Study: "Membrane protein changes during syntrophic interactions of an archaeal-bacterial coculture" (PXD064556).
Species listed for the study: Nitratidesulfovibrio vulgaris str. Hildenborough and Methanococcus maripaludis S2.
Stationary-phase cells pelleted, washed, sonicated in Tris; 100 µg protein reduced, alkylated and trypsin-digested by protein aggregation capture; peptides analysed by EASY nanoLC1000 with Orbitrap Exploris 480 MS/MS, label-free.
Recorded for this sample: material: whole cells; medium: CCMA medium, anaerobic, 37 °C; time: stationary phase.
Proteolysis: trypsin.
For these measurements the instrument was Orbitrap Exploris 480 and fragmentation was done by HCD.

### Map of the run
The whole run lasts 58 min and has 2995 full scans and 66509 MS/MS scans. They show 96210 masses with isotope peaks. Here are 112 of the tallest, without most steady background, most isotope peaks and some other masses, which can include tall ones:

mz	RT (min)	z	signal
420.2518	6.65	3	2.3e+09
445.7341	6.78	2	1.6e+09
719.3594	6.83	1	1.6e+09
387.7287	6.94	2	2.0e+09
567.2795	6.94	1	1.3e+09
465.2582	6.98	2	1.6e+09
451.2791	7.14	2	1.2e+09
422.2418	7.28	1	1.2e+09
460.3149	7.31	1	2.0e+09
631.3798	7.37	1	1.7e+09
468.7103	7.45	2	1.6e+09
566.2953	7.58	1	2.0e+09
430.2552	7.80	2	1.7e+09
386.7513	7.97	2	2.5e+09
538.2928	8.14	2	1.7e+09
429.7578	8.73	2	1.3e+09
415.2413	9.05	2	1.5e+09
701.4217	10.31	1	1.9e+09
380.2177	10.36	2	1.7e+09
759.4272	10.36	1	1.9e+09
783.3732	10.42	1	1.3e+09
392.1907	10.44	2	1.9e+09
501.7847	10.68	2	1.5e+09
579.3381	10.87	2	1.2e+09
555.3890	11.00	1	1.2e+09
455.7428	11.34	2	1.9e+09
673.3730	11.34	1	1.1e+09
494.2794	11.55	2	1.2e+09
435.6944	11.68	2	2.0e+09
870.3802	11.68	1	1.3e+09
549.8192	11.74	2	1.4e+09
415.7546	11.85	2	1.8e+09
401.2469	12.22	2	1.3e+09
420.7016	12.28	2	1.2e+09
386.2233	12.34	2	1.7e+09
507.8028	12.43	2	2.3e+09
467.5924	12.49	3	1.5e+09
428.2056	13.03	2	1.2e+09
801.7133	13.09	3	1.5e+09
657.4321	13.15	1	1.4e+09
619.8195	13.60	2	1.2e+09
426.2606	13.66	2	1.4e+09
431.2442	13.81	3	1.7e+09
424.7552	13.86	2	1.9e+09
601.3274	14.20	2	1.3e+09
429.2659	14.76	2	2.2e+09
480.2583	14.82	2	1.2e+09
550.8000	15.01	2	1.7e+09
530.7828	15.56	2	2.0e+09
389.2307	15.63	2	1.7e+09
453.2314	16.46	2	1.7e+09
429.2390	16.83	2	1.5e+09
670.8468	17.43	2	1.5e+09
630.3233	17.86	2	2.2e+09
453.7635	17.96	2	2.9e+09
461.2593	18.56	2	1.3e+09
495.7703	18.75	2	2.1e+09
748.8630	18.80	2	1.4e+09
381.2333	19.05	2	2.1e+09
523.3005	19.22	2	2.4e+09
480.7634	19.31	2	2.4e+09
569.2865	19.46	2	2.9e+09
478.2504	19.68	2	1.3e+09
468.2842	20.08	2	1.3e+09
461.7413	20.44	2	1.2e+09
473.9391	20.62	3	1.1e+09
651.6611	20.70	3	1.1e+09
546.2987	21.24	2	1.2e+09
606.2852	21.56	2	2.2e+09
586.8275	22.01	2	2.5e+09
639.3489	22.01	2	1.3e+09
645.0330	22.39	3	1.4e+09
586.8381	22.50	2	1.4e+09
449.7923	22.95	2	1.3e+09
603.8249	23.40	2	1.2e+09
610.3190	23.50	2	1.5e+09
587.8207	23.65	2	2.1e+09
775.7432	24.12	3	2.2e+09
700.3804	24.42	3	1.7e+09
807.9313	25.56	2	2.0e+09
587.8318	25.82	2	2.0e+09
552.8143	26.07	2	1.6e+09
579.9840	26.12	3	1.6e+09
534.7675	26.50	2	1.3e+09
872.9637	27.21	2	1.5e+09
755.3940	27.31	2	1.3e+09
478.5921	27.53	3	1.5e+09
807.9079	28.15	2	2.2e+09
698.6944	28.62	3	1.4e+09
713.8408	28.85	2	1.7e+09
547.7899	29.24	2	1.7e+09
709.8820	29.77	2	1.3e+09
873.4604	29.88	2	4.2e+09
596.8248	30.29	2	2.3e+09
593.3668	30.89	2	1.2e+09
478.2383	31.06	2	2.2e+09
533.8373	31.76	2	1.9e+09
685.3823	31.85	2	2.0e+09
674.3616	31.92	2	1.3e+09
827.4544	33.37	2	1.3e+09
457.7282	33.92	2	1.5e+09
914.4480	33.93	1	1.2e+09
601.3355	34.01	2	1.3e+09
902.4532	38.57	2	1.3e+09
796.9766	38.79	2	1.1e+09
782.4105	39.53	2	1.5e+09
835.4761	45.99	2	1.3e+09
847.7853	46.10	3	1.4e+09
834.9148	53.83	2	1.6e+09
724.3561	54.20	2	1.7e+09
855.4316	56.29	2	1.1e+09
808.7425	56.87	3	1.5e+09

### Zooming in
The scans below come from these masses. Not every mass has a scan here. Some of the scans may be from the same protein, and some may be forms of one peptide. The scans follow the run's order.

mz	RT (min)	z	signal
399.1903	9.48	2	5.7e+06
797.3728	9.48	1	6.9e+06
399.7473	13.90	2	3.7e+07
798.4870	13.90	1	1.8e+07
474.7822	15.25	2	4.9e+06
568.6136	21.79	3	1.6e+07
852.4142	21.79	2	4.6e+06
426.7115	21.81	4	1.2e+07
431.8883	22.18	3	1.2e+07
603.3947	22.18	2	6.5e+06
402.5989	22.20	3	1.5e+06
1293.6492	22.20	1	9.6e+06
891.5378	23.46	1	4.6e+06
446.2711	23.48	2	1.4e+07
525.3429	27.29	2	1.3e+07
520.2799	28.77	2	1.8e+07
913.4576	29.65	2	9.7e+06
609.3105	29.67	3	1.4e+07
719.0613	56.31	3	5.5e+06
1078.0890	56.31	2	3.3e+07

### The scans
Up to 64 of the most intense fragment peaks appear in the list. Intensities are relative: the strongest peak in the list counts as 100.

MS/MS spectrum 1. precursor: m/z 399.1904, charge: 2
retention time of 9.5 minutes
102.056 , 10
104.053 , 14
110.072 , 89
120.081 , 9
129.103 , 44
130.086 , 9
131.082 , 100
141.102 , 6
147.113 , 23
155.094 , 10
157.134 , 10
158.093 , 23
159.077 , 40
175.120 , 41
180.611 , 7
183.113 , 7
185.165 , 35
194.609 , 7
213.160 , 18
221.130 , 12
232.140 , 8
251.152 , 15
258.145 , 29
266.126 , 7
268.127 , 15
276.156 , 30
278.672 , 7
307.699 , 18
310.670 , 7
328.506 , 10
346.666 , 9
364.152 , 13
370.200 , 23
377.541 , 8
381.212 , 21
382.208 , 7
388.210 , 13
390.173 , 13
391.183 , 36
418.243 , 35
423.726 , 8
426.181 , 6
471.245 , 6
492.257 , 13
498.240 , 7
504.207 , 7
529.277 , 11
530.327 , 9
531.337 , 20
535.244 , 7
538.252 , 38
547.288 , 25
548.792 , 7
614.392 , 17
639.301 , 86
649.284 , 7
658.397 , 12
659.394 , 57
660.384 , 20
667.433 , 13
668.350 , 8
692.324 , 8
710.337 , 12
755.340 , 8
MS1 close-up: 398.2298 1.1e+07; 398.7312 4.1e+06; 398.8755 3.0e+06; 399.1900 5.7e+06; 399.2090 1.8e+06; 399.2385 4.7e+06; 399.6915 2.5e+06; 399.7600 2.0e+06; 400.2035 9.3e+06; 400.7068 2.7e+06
Plausible peptides:
1. SATFDEK - very strong, 99%
From: 1-acyl-sn-glycerol-3-phosphate acyltransferase, putative (DVU_1688, Q72BE8, Nitratidesulfovibrio vulgaris)
Assigned peaks: immonium E (102.056) | immonium F (120.081) | y1-18 (129.103) | y1-17 (130.086) | a2 (131.082) | y1 (147.113) | b2 (159.077) | y2-18 (258.145) | y2 (276.156) | y6-18^2 (346.666) | internal TFD (364.152) | y3 (391.183) | b5-18 (504.207) | y4 (538.252) | y5 (639.301) | y6-18 (692.324) | y6 (710.337)
Likely interfering peptide: HLHM(ox)LESVGR (3+), giving y1 (175.120) | y2 (232.140) | b2 (251.152) | b3 (388.210) | y4 (418.243) | b4 (535.244) | y5 (547.288)

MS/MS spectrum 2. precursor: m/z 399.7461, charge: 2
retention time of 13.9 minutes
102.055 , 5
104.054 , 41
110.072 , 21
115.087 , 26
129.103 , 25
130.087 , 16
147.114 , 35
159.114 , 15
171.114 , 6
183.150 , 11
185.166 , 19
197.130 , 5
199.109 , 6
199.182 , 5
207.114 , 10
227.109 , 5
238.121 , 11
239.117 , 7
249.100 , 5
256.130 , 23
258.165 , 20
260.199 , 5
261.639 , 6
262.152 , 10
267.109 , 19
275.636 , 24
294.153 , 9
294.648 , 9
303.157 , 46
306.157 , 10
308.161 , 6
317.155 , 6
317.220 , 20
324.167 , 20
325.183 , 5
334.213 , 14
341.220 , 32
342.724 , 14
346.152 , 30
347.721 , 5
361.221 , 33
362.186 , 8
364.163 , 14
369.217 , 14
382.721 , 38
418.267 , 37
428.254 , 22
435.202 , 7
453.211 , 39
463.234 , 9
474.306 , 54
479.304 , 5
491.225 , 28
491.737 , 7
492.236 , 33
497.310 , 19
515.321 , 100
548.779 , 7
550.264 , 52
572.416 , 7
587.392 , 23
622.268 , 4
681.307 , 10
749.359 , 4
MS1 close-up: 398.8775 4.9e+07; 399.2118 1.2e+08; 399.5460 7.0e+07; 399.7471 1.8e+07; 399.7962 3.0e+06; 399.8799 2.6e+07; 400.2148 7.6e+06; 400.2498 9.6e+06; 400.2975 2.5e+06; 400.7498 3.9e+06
Plausible peptides:
1. NPIIVSR - strong, 90%
From: 1-acyl-sn-glycerol-3-phosphate acyltransferase, putative (DVU_1688, Q72BE8, Nitratidesulfovibrio vulgaris)
Assigned peaks: y2 (262.152) | b3-17 (308.161) | y6-17^2 (334.213) | y6^2 (342.724) | y3 (361.221) | y4 (474.306) | y5 (587.392)
Likely interfering peptide: SVHEPMPTGIK (3+), giving y1 (147.114) | y2 (260.199) | y3 (317.220) | b3 (324.167) | y4 (418.267) | b4 (453.211) | y5 (515.321) | b5 (550.264) | b6 (681.307)

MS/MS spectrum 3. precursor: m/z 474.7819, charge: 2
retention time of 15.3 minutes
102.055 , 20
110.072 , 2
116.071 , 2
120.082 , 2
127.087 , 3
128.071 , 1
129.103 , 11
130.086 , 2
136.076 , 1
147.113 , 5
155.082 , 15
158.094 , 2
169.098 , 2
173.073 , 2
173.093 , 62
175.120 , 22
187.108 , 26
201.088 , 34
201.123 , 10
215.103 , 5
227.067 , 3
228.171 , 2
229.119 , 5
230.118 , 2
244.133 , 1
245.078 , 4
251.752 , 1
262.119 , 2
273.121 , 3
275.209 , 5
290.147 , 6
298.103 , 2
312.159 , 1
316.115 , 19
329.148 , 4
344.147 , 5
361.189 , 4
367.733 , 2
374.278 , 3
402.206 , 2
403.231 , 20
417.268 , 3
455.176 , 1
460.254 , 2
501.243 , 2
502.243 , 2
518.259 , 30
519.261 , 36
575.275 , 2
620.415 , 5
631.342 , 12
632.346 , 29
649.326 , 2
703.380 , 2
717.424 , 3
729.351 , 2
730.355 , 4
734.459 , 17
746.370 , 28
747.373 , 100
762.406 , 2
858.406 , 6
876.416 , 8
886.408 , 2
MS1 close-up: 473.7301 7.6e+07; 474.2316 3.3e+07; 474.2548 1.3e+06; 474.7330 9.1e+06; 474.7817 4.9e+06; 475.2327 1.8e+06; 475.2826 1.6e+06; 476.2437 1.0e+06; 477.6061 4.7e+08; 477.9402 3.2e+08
Plausible peptides:
1. DVNFVVKK - strong, 90%
From: 1-acyl-sn-glycerol-3-phosphate acyltransferase, putative (DVU_1688, Q72BE8, Nitratidesulfovibrio vulgaris)
Assigned peaks: immonium F (120.082) | y1-18 (129.103) | y1-17 (130.086) | y1 (147.113) | a2 (187.108) | b2 (215.103) | y2 (275.209) | b3 (329.148) | y6^2 (367.733) | y3 (374.278) | y7^2 (417.268) | y5 (620.415) | y6 (734.459)
Likely interfering peptide: AEDIDIDR (2+), giving y1 (175.120) | b2 (201.088) | y2 (290.147) | b3 (316.115) | y3 (403.231) | y4 (518.259) | y5 (631.342) | y6 (746.370)

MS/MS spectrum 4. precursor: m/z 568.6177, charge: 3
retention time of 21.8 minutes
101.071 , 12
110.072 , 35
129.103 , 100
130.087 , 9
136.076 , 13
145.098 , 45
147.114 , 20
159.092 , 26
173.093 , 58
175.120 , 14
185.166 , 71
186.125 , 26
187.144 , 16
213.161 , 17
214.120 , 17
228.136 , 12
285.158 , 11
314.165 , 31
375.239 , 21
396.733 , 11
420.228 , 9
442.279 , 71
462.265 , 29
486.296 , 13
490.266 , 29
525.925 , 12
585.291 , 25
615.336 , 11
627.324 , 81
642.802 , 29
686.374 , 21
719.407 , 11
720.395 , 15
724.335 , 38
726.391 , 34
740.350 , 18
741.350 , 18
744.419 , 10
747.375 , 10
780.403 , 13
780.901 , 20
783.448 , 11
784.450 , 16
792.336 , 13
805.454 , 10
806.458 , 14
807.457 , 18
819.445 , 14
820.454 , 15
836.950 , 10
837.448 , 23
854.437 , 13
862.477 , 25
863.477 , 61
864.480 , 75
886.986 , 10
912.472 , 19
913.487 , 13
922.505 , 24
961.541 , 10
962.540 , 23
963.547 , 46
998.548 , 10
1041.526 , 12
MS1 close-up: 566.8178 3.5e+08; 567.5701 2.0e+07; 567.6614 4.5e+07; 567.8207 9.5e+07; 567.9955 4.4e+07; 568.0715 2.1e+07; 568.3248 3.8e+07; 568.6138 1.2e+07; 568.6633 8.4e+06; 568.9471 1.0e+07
Plausible peptides:
1. AGKYDGAEWVHDSLR - strong, 90%
From: 1-acyl-sn-glycerol-3-phosphate acyltransferase, putative (DVU_1688, Q72BE8, Nitratidesulfovibrio vulgaris)
Assigned peaks: a2 (101.071) | immonium H (110.072) | immonium Y (136.076) | immonium W (159.092) | y1 (175.120) | y5^2 (314.165) | y3 (375.239) | b4 (420.228) | y4 (490.266) | y13^3 (525.925) | y10^2 (585.291) | y5 (627.324) | y11^2 (642.802) | y12^2 (724.335) | y6 (726.391) | y7 (912.472) | y8 (1041.526)
Likely interfering peptide: AGVVQHQVVNNLPLGR (3+), giving b3 (228.136) | y4 (442.279) | y7 (783.448) | b8 (819.445)

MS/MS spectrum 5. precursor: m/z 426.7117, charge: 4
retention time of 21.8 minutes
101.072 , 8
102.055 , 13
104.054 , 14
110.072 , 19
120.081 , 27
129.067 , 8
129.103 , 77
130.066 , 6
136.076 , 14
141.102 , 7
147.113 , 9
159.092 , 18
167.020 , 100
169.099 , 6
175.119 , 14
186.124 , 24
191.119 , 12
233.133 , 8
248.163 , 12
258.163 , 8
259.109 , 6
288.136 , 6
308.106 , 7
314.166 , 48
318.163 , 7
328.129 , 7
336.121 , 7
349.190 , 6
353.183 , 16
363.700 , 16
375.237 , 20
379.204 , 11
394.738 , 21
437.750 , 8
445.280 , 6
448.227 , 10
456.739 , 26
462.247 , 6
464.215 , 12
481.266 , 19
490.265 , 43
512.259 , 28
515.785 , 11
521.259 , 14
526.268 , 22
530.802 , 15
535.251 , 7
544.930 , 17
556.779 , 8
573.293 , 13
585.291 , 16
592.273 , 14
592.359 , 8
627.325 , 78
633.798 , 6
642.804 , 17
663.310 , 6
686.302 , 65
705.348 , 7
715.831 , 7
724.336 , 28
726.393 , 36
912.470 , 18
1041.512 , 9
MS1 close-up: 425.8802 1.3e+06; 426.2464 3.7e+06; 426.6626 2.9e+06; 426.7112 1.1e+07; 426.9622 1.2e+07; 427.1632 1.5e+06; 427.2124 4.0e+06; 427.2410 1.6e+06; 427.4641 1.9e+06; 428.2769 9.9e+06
Same neutral mass as scan 4, in a different charge state and at about the same time. Recurring here: that scan's y5, y5^2, y6, y7, y8, y10^2, y11^2 and y12^2.
Plausible peptides:
1. AGKYDGAEWVHDSLR - very strong, 99%
From: 1-acyl-sn-glycerol-3-phosphate acyltransferase, putative (DVU_1688, Q72BE8, Nitratidesulfovibrio vulgaris)
Assigned peaks: a2 (101.072) | immonium E (102.055) | immonium H (110.072) | b2 (129.067) | immonium Y (136.076) | immonium W (159.092) | y1 (175.119) | internal GK (186.124) | y5^2 (314.166) | internal YDG (336.121) | internal GKY (349.190) | y6^2 (363.700) | y3 (375.237) | y7-17^2 (448.227) | y7^2 (456.739) | internal GKYD (464.215) | y4 (490.265) | y8-18^2 (512.259) | y8^2 (521.259) | b5 (535.251) | y14^3 (544.930) | y9^2 (556.779) | y10^2 (585.291) | b6 (592.273) | y5 (627.325) | y11-18^2 (633.798) | y11^2 (642.804) | b7 (663.310) | y12-17^2 (715.831) | y12^2 (724.336) | y6 (726.393) | y7 (912.470) | y8 (1041.512)

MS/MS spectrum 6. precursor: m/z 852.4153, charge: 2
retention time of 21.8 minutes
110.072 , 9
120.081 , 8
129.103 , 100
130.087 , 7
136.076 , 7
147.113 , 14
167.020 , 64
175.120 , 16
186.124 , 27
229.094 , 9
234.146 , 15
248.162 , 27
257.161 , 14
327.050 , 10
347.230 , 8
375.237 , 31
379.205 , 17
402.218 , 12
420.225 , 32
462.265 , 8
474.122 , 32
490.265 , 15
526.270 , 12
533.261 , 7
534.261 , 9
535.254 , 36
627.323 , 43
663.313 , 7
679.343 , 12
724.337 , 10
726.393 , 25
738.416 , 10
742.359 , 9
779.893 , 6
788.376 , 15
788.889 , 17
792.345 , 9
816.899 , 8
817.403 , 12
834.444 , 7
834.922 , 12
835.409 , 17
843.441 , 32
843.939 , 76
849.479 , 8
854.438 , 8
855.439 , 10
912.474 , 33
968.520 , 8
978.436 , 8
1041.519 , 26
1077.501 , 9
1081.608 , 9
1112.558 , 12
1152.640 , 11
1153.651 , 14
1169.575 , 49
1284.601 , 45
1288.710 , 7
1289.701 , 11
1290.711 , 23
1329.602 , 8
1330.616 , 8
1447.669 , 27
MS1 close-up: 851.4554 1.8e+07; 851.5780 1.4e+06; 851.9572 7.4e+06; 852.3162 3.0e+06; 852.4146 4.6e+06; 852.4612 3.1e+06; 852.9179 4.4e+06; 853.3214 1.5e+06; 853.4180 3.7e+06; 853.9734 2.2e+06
Same neutral mass as scan 5, at another charge and at about the same time. The peaks in common include scan 5's y1, y3, y4, y5, y6, y7, y8 and y12^2.
Plausible peptides:
1. AGKYDGAEWVHDSLR - very strong, 99%
From: 1-acyl-sn-glycerol-3-phosphate acyltransferase, putative (DVU_1688, Q72BE8, Nitratidesulfovibrio vulgaris)
Assigned peaks: immonium H (110.072) | immonium Y (136.076) | y1 (175.120) | internal GK (186.124) | b3 (257.161) | y3 (375.237) | b4-18 (402.218) | b4 (420.225) | y4 (490.265) | b5 (535.254) | y5 (627.323) | b7 (663.313) | y12^2 (724.337) | y6 (726.393) | y13^2 (788.376) | y14^2 (816.899) | y14^2 iso1 (817.403) | y7 (912.474) | b9 (978.436) | y8 (1041.519) | b10 (1077.501) | y9 (1112.558) | y10 (1169.575) | y11 (1284.601) | b12 (1329.602) | b12 iso1 (1330.616) | y12 (1447.669)

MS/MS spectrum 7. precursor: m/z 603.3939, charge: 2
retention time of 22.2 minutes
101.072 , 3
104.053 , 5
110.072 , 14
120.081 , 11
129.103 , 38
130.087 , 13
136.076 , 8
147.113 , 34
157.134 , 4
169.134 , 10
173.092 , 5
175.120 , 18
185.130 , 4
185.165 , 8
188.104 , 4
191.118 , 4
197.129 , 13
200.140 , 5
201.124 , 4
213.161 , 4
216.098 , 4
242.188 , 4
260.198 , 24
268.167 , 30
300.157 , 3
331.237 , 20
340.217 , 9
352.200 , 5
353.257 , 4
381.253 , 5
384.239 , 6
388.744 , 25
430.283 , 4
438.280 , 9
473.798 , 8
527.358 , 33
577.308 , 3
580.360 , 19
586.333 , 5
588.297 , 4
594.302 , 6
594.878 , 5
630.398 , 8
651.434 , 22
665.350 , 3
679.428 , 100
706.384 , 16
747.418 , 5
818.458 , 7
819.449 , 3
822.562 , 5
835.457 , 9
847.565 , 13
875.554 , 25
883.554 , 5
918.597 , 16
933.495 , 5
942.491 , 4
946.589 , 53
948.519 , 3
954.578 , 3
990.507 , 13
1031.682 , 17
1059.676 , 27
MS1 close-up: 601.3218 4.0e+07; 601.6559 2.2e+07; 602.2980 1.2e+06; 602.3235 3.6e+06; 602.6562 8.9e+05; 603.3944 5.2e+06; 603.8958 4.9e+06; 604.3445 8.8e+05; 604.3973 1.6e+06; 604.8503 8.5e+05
Plausible peptides:
1. RAGVPVVPVALK - very strong, 99%
From: 1-acyl-sn-glycerol-3-phosphate acyltransferase, putative (DVU_1688, Q72BE8, Nitratidesulfovibrio vulgaris)
Assigned peaks: y1-18 (129.103) | y1-17 (130.087) | y1 (147.113) | internal AL-28 (157.134) | internal VP-28 (169.134) | internal AL (185.130) | internal VP (197.129) | y2-18 (242.188) | y2 (260.198) | internal PVA (268.167) | y3 (331.237) | b7^2 (340.217) | internal PVAL (381.253) | b4 (384.239) | b8^2 (388.744) | b9^2 (438.280) | b10^2 (473.798) | y5 (527.358) | b6 (580.360) | precursor-17^2 (594.878) | a7 (651.434) | b7 (679.428) | b9 (875.554) | a10 (918.597) | b10 (946.589) | a11 (1031.682) | b11 (1059.676)

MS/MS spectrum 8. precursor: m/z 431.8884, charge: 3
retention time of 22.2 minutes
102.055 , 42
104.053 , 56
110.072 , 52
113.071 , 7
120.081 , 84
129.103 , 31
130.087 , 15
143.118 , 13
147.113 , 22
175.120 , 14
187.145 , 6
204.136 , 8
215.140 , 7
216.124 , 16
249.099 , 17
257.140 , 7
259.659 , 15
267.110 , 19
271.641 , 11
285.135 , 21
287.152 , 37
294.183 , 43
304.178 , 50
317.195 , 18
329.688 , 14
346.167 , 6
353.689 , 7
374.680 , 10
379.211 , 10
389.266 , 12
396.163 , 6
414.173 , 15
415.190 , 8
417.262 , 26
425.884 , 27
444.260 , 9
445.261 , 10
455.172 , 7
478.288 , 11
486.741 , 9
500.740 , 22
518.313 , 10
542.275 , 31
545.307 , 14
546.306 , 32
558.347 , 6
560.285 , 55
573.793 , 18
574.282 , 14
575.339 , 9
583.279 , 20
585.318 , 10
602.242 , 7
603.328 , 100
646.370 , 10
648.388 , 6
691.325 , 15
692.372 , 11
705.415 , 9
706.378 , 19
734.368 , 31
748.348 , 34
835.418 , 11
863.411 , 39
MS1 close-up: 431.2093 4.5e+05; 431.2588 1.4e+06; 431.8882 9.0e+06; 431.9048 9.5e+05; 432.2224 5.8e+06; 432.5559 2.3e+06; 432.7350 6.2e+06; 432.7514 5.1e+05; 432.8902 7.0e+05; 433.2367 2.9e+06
Plausible peptides:
1. FRIEGMEHFK - very strong, 99%
From: 1-acyl-sn-glycerol-3-phosphate acyltransferase, putative (DVU_1688, Q72BE8, Nitratidesulfovibrio vulgaris)
Assigned peaks: immonium E (102.055) | immonium M (104.053) | immonium H (110.072) | immonium F (120.081) | y1-18 (129.103) | y1-17 (130.087) | y1 (147.113) | y3^2 (216.124) | internal EH-18 (249.099) | internal HF-28 (257.140) | internal EH (267.110) | y4-18^2 (271.641) | internal HF (285.135) | b2-17 (287.152) | y2 (294.183) | b2 (304.178) | y5^2 (346.167) | y6^2 (374.680) | a3 (389.266) | b3 (417.262) | precursor-18^3 (425.884) | internal GMEH (455.172) | y8-18^2 (486.741) | b8^2 (500.740) | a4 (518.313) | y4-18 (542.275) | b4 (546.306) | y4 (560.285) | y9^2 (573.793) | b5-18 (585.318) | b5 (603.328) | y5 (691.325) | a6 (706.378) | b6 (734.368) | y6 (748.348) | a7 (835.418) | b7 (863.411)

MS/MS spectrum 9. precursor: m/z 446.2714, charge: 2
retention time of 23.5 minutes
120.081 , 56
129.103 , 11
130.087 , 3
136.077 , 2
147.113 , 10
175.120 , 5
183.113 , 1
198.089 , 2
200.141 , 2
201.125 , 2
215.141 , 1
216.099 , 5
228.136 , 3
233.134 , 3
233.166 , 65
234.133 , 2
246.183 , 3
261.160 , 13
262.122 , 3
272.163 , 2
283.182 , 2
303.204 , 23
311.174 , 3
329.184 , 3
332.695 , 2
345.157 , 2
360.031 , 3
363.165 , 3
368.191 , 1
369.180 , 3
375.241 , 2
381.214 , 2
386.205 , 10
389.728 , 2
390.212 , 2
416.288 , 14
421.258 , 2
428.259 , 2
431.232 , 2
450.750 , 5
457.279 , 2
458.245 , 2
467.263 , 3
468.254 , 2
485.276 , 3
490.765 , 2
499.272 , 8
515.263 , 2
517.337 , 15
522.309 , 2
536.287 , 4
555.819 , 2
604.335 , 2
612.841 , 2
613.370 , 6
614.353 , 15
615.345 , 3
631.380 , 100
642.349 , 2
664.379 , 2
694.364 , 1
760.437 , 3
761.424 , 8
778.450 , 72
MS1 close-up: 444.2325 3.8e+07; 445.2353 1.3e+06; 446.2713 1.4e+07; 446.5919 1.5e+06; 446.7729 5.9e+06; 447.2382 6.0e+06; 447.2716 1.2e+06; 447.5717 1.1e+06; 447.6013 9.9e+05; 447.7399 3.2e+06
Plausible peptides:
1. LFNTIGVK - very strong, 99%
From: 1-acyl-sn-glycerol-3-phosphate acyltransferase, putative (DVU_1688, Q72BE8, Nitratidesulfovibrio vulgaris)
Assigned peaks: immonium F (120.081) | y1-18 (129.103) | y1-17 (130.087) | y1 (147.113) | internal NT-18 (198.089) | internal TI (215.141) | internal NT (216.099) | a2 (233.166) | y2 (246.183) | b2 (261.160) | internal FN (262.122) | internal TIG (272.163) | y3 (303.204) | internal NTI-18 (311.174) | internal NTI (329.184) | internal FNT-18 (345.157) | internal FNT (363.165) | y7-17^2 (381.214) | internal NTIG (386.205) | y7^2 (389.728) | y4 (416.288) | b4-18 (458.245) | y5 (517.337) | y6-18 (613.370) | y6-17 (614.353) | y6 (631.380) | y7-18 (760.437) | y7-17 (761.424) | y7 (778.450)

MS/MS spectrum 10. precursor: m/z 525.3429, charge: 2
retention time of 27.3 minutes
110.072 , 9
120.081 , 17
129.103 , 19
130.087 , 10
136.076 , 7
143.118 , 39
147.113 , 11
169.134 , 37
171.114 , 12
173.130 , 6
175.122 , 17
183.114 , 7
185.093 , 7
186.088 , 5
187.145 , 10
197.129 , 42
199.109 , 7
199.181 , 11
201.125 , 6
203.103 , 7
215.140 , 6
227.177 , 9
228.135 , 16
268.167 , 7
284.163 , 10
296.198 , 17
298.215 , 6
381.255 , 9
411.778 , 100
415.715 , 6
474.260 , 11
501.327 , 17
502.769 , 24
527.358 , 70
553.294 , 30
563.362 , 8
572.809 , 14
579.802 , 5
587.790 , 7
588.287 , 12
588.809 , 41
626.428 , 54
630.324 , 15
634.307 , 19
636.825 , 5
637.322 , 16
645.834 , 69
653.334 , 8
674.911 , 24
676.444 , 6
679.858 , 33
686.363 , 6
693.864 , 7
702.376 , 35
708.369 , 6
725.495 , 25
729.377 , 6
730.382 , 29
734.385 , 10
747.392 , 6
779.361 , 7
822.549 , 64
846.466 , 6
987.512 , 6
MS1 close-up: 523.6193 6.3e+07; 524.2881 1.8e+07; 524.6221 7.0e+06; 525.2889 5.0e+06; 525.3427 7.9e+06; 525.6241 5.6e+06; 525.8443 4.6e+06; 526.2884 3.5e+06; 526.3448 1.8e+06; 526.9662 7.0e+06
Against scan 7, this peptide measures about 156.10 Da lighter. The peaks in common include that scan's y1 and y5. Shifted by that mass: that scan's b4 to 228.135 (b3 here).
Plausible peptides:
1. AGVPVVPVALK - very strong, 99%
From: 1-acyl-sn-glycerol-3-phosphate acyltransferase, putative (DVU_1688, Q72BE8, Nitratidesulfovibrio vulgaris)
Assigned peaks: y1-18 (129.103) | y1-17 (130.087) | y1 (147.113) | b3 (228.135) | internal PVA (268.167) | internal VPV (296.198) | y8^2 (411.778) | y5 (527.358) | internal PVVPVA (563.362) | y6 (626.428) | y7 (725.495) | y8 (822.549)

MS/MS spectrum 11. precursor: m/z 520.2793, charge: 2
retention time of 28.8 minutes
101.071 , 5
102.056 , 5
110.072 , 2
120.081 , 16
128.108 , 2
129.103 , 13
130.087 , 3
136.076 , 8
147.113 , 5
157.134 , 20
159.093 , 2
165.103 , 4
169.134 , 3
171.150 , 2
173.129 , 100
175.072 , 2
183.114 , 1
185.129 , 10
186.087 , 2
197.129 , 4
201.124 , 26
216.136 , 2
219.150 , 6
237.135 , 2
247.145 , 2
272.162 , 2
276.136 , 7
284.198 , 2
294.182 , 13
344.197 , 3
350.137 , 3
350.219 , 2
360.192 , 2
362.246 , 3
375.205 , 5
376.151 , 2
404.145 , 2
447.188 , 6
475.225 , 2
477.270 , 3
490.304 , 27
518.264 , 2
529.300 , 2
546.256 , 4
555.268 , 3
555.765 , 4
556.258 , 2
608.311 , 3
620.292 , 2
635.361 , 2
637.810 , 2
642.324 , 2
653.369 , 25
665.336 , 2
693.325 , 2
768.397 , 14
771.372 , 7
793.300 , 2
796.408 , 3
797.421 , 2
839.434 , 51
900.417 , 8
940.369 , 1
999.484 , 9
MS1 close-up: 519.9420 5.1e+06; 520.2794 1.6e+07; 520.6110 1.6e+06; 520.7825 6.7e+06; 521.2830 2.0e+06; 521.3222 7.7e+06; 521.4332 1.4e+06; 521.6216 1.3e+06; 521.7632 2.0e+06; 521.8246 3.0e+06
Plausible peptides:
1. SLADYPVFK - very strong, 99%
From: 1-acyl-sn-glycerol-3-phosphate acyltransferase, putative (DVU_1688, Q72BE8, Nitratidesulfovibrio vulgaris)
Assigned peaks: immonium F (120.081) | y1-18 (129.103) | y1-17 (130.087) | immonium Y (136.076) | y1 (147.113) | internal LA-28 (157.134) | internal PV-28 (169.134) | a2 (173.129) | b2-18 (183.114) | internal LA (185.129) | internal PV (197.129) | b2 (201.124) | internal VF-28 (219.150) | internal VF (247.145) | b3 (272.162) | y2 (294.182) | internal PVF (344.197) | internal ADY (350.137) | internal YPV (360.192) | internal DYP (376.151) | internal ADYP (447.188) | y4 (490.304) | y5 (653.369) | y6 (768.397) | y7 (839.434)

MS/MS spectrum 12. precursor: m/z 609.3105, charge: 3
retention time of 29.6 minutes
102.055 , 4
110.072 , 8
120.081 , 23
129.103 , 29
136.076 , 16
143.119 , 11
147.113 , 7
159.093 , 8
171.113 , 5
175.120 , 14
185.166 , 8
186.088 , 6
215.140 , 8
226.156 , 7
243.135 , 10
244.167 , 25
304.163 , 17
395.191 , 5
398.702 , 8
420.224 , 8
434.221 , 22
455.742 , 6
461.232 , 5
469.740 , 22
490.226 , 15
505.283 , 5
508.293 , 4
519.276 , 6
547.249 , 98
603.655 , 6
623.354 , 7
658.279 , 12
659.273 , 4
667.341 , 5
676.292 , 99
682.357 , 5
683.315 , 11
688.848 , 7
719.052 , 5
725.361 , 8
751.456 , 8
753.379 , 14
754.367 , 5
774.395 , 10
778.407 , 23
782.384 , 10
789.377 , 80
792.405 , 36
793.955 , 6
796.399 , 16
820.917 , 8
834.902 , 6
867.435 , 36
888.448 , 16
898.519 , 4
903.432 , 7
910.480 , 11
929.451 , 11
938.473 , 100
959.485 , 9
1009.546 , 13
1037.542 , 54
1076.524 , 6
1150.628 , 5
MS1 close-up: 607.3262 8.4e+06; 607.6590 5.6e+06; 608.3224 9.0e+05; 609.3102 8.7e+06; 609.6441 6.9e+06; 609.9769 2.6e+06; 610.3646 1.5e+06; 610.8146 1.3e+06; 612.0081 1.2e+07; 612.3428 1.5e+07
Plausible peptides:
1. ANPREDLAAVLEGGEER - very strong, 99%
From: 1-acyl-sn-glycerol-3-phosphate acyltransferase, putative (DVU_1688, Q72BE8, Nitratidesulfovibrio vulgaris)
Assigned peaks: immonium E (102.055) | internal AV-28 (143.119) | internal AV (171.113) | y1 (175.120) | b2 (186.088) | internal LE-28 (215.140) | internal LE (243.135) | y2 (304.163) | y7^2 (395.191) | b7^2 (398.702) | b8^2 (434.221) | b9-17^2 (461.232) | b9^2 (469.740) | y4 (490.226) | b10^2 (519.276) | y5 (547.249) | y6-18 (658.279) | y6-17 (659.273) | y6 (676.292) | internal PREDLA (682.357) | b6 (683.315) | b14-17^2 (688.848) | y7 (789.377) | b7 (796.399) | y15^2 (820.917) | b8 (867.435) | y8 (888.448) | a9 (910.480) | b9 (938.473) | y9 (959.485) | a10 (1009.546) | b10 (1037.542) | b11 (1150.628)

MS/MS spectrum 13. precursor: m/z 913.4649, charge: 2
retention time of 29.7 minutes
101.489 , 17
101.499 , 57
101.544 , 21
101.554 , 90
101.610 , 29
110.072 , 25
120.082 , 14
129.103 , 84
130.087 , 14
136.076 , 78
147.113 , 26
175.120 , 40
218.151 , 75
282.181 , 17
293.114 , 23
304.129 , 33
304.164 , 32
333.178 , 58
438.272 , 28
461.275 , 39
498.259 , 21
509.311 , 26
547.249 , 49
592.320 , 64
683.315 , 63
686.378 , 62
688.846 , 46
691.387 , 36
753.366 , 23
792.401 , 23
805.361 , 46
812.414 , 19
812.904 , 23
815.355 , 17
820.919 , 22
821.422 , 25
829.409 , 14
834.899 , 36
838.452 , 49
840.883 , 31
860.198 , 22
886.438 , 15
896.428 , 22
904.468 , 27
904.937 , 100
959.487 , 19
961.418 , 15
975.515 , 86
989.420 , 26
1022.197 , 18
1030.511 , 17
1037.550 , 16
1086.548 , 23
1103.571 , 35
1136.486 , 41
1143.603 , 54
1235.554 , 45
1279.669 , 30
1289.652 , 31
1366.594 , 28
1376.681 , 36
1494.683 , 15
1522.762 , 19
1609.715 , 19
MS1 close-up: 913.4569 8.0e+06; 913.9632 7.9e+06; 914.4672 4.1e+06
The same neutral mass as scan 12, in a different charge state and at about the same time. Recurring here: scan 12's b6, b10, y1, y2, y5, y9 and y15^2.
Plausible peptides:
1. ANPREDLAAVLEGGEER - very strong, 99%
From: 1-acyl-sn-glycerol-3-phosphate acyltransferase, putative (DVU_1688, Q72BE8, Nitratidesulfovibrio vulgaris)
Assigned peaks: y1 (175.120) | y2 (304.164) | y5 (547.249) | b6 (683.315) | b14-17^2 (688.846) | b15-17^2 (753.366) | y15-17^2 (812.414) | y15^2 (820.919) | y15^2 iso1 (821.422) | precursor-17^2 (904.937) | y9 (959.487) | y10 (1030.511) | b10 (1037.550) | y11 (1143.603) | b12 (1279.669) | b14-17 (1376.681) | b15 (1522.762)

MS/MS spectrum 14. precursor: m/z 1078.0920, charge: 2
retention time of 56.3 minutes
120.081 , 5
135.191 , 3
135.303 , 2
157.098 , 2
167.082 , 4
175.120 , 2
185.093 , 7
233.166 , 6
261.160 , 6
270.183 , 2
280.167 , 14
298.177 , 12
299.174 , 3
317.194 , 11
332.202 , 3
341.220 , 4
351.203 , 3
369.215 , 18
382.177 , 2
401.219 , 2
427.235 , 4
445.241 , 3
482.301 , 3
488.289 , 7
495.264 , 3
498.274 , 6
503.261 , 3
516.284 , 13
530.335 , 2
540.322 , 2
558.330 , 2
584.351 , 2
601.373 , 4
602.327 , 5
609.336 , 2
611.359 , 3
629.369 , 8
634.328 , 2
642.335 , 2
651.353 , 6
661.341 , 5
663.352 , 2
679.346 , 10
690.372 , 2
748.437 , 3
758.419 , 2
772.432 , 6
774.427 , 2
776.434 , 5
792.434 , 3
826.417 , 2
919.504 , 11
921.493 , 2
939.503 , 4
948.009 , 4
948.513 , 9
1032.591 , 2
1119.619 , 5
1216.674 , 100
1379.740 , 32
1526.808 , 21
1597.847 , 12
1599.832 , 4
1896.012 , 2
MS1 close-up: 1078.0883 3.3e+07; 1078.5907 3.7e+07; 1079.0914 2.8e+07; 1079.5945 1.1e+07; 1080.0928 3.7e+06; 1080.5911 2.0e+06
Plausible peptides:
1. LFPSLAFYPSIFGIVADAAR - very strong, 99%
From: 1-acyl-sn-glycerol-3-phosphate acyltransferase, putative (DVU_1688, Q72BE8, Nitratidesulfovibrio vulgaris)
Assigned peaks: immonium F (120.081) | internal PS-28 (157.098) | internal PS-18 (167.082) | y1 (175.120) | internal PS (185.093) | a2 (233.166) | b2 (261.160) | internal GIV (270.183) | internal PSL-18 (280.167) | internal PSL (298.177) | y3 (317.194) | internal GIVA (341.220) | internal PSLA (369.215) | internal AFY (382.177) | b4-18 (427.235) | b4 (445.241) | internal LAFY (495.264) | y5 (503.261) | internal PSLAF (516.284) | a5 (530.335) | b5-18 (540.322) | b5 (558.330) | a6 (601.373) | y6 (602.327) | b6-18 (611.359) | b6 (629.369) | internal PSLAFY (679.346) | y13^2 (690.372) | a7 (748.437) | b7-18 (758.419) | y8 (772.432) | b7 (776.434) | y9 (919.504) | b8-18 (921.493) | b8 (939.503) | y18^2 (948.009) | y10 (1032.591) | y11 (1119.619) | y12 (1216.674) | y13 (1379.740) | y14 (1526.808) | y15 (1597.847)

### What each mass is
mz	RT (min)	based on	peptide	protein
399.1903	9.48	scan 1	SATFDEK	1-acyl-sn-glycerol-3-phosphate acyltransferase, putative (Q72BE8)
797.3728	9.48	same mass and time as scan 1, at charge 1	SATFDEK	1-acyl-sn-glycerol-3-phosphate acyltransferase, putative (Q72BE8)
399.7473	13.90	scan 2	NPIIVSR	1-acyl-sn-glycerol-3-phosphate acyltransferase, putative (Q72BE8)
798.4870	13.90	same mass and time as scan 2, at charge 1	NPIIVSR	1-acyl-sn-glycerol-3-phosphate acyltransferase, putative (Q72BE8)
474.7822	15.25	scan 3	DVNFVVKK	1-acyl-sn-glycerol-3-phosphate acyltransferase, putative (Q72BE8)
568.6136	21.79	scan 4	AGKYDGAEWVHDSLR	1-acyl-sn-glycerol-3-phosphate acyltransferase, putative (Q72BE8)
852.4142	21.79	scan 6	AGKYDGAEWVHDSLR	1-acyl-sn-glycerol-3-phosphate acyltransferase, putative (Q72BE8)
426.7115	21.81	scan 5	AGKYDGAEWVHDSLR	1-acyl-sn-glycerol-3-phosphate acyltransferase, putative (Q72BE8)
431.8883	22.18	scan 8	FRIEGMEHFK	1-acyl-sn-glycerol-3-phosphate acyltransferase, putative (Q72BE8)
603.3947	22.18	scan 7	RAGVPVVPVALK	1-acyl-sn-glycerol-3-phosphate acyltransferase, putative (Q72BE8)
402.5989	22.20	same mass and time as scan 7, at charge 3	RAGVPVVPVALK	1-acyl-sn-glycerol-3-phosphate acyltransferase, putative (Q72BE8)
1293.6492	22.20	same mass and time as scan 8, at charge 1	FRIEGMEHFK	1-acyl-sn-glycerol-3-phosphate acyltransferase, putative (Q72BE8)
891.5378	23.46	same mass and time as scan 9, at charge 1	LFNTIGVK	1-acyl-sn-glycerol-3-phosphate acyltransferase, putative (Q72BE8)
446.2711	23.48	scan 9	LFNTIGVK	1-acyl-sn-glycerol-3-phosphate acyltransferase, putative (Q72BE8)
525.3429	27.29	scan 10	AGVPVVPVALK	1-acyl-sn-glycerol-3-phosphate acyltransferase, putative (Q72BE8)
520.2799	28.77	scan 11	SLADYPVFK	1-acyl-sn-glycerol-3-phosphate acyltransferase, putative (Q72BE8)
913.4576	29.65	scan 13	ANPREDLAAVLEGGEER	1-acyl-sn-glycerol-3-phosphate acyltransferase, putative (Q72BE8)
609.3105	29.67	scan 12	ANPREDLAAVLEGGEER	1-acyl-sn-glycerol-3-phosphate acyltransferase, putative (Q72BE8)
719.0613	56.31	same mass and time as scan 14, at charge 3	LFPSLAFYPSIFGIVADAAR	1-acyl-sn-glycerol-3-phosphate acyltransferase, putative (Q72BE8)
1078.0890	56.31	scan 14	LFPSLAFYPSIFGIVADAAR	1-acyl-sn-glycerol-3-phosphate acyltransferase, putative (Q72BE8)

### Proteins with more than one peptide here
- Scans 1, 2, 3, 4, 5, 6, 7, 8, 9, 10, 11, 12, 13 and 14: 11 peptides of 1-acyl-sn-glycerol-3-phosphate acyltransferase, putative (DVU_1688, Q72BE8, Nitratidesulfovibrio vulgaris). These scans cover residues 25-44, 48-62, 74-83, 113-129, 136-159, 175-189 and 193-204 of its 269 residues.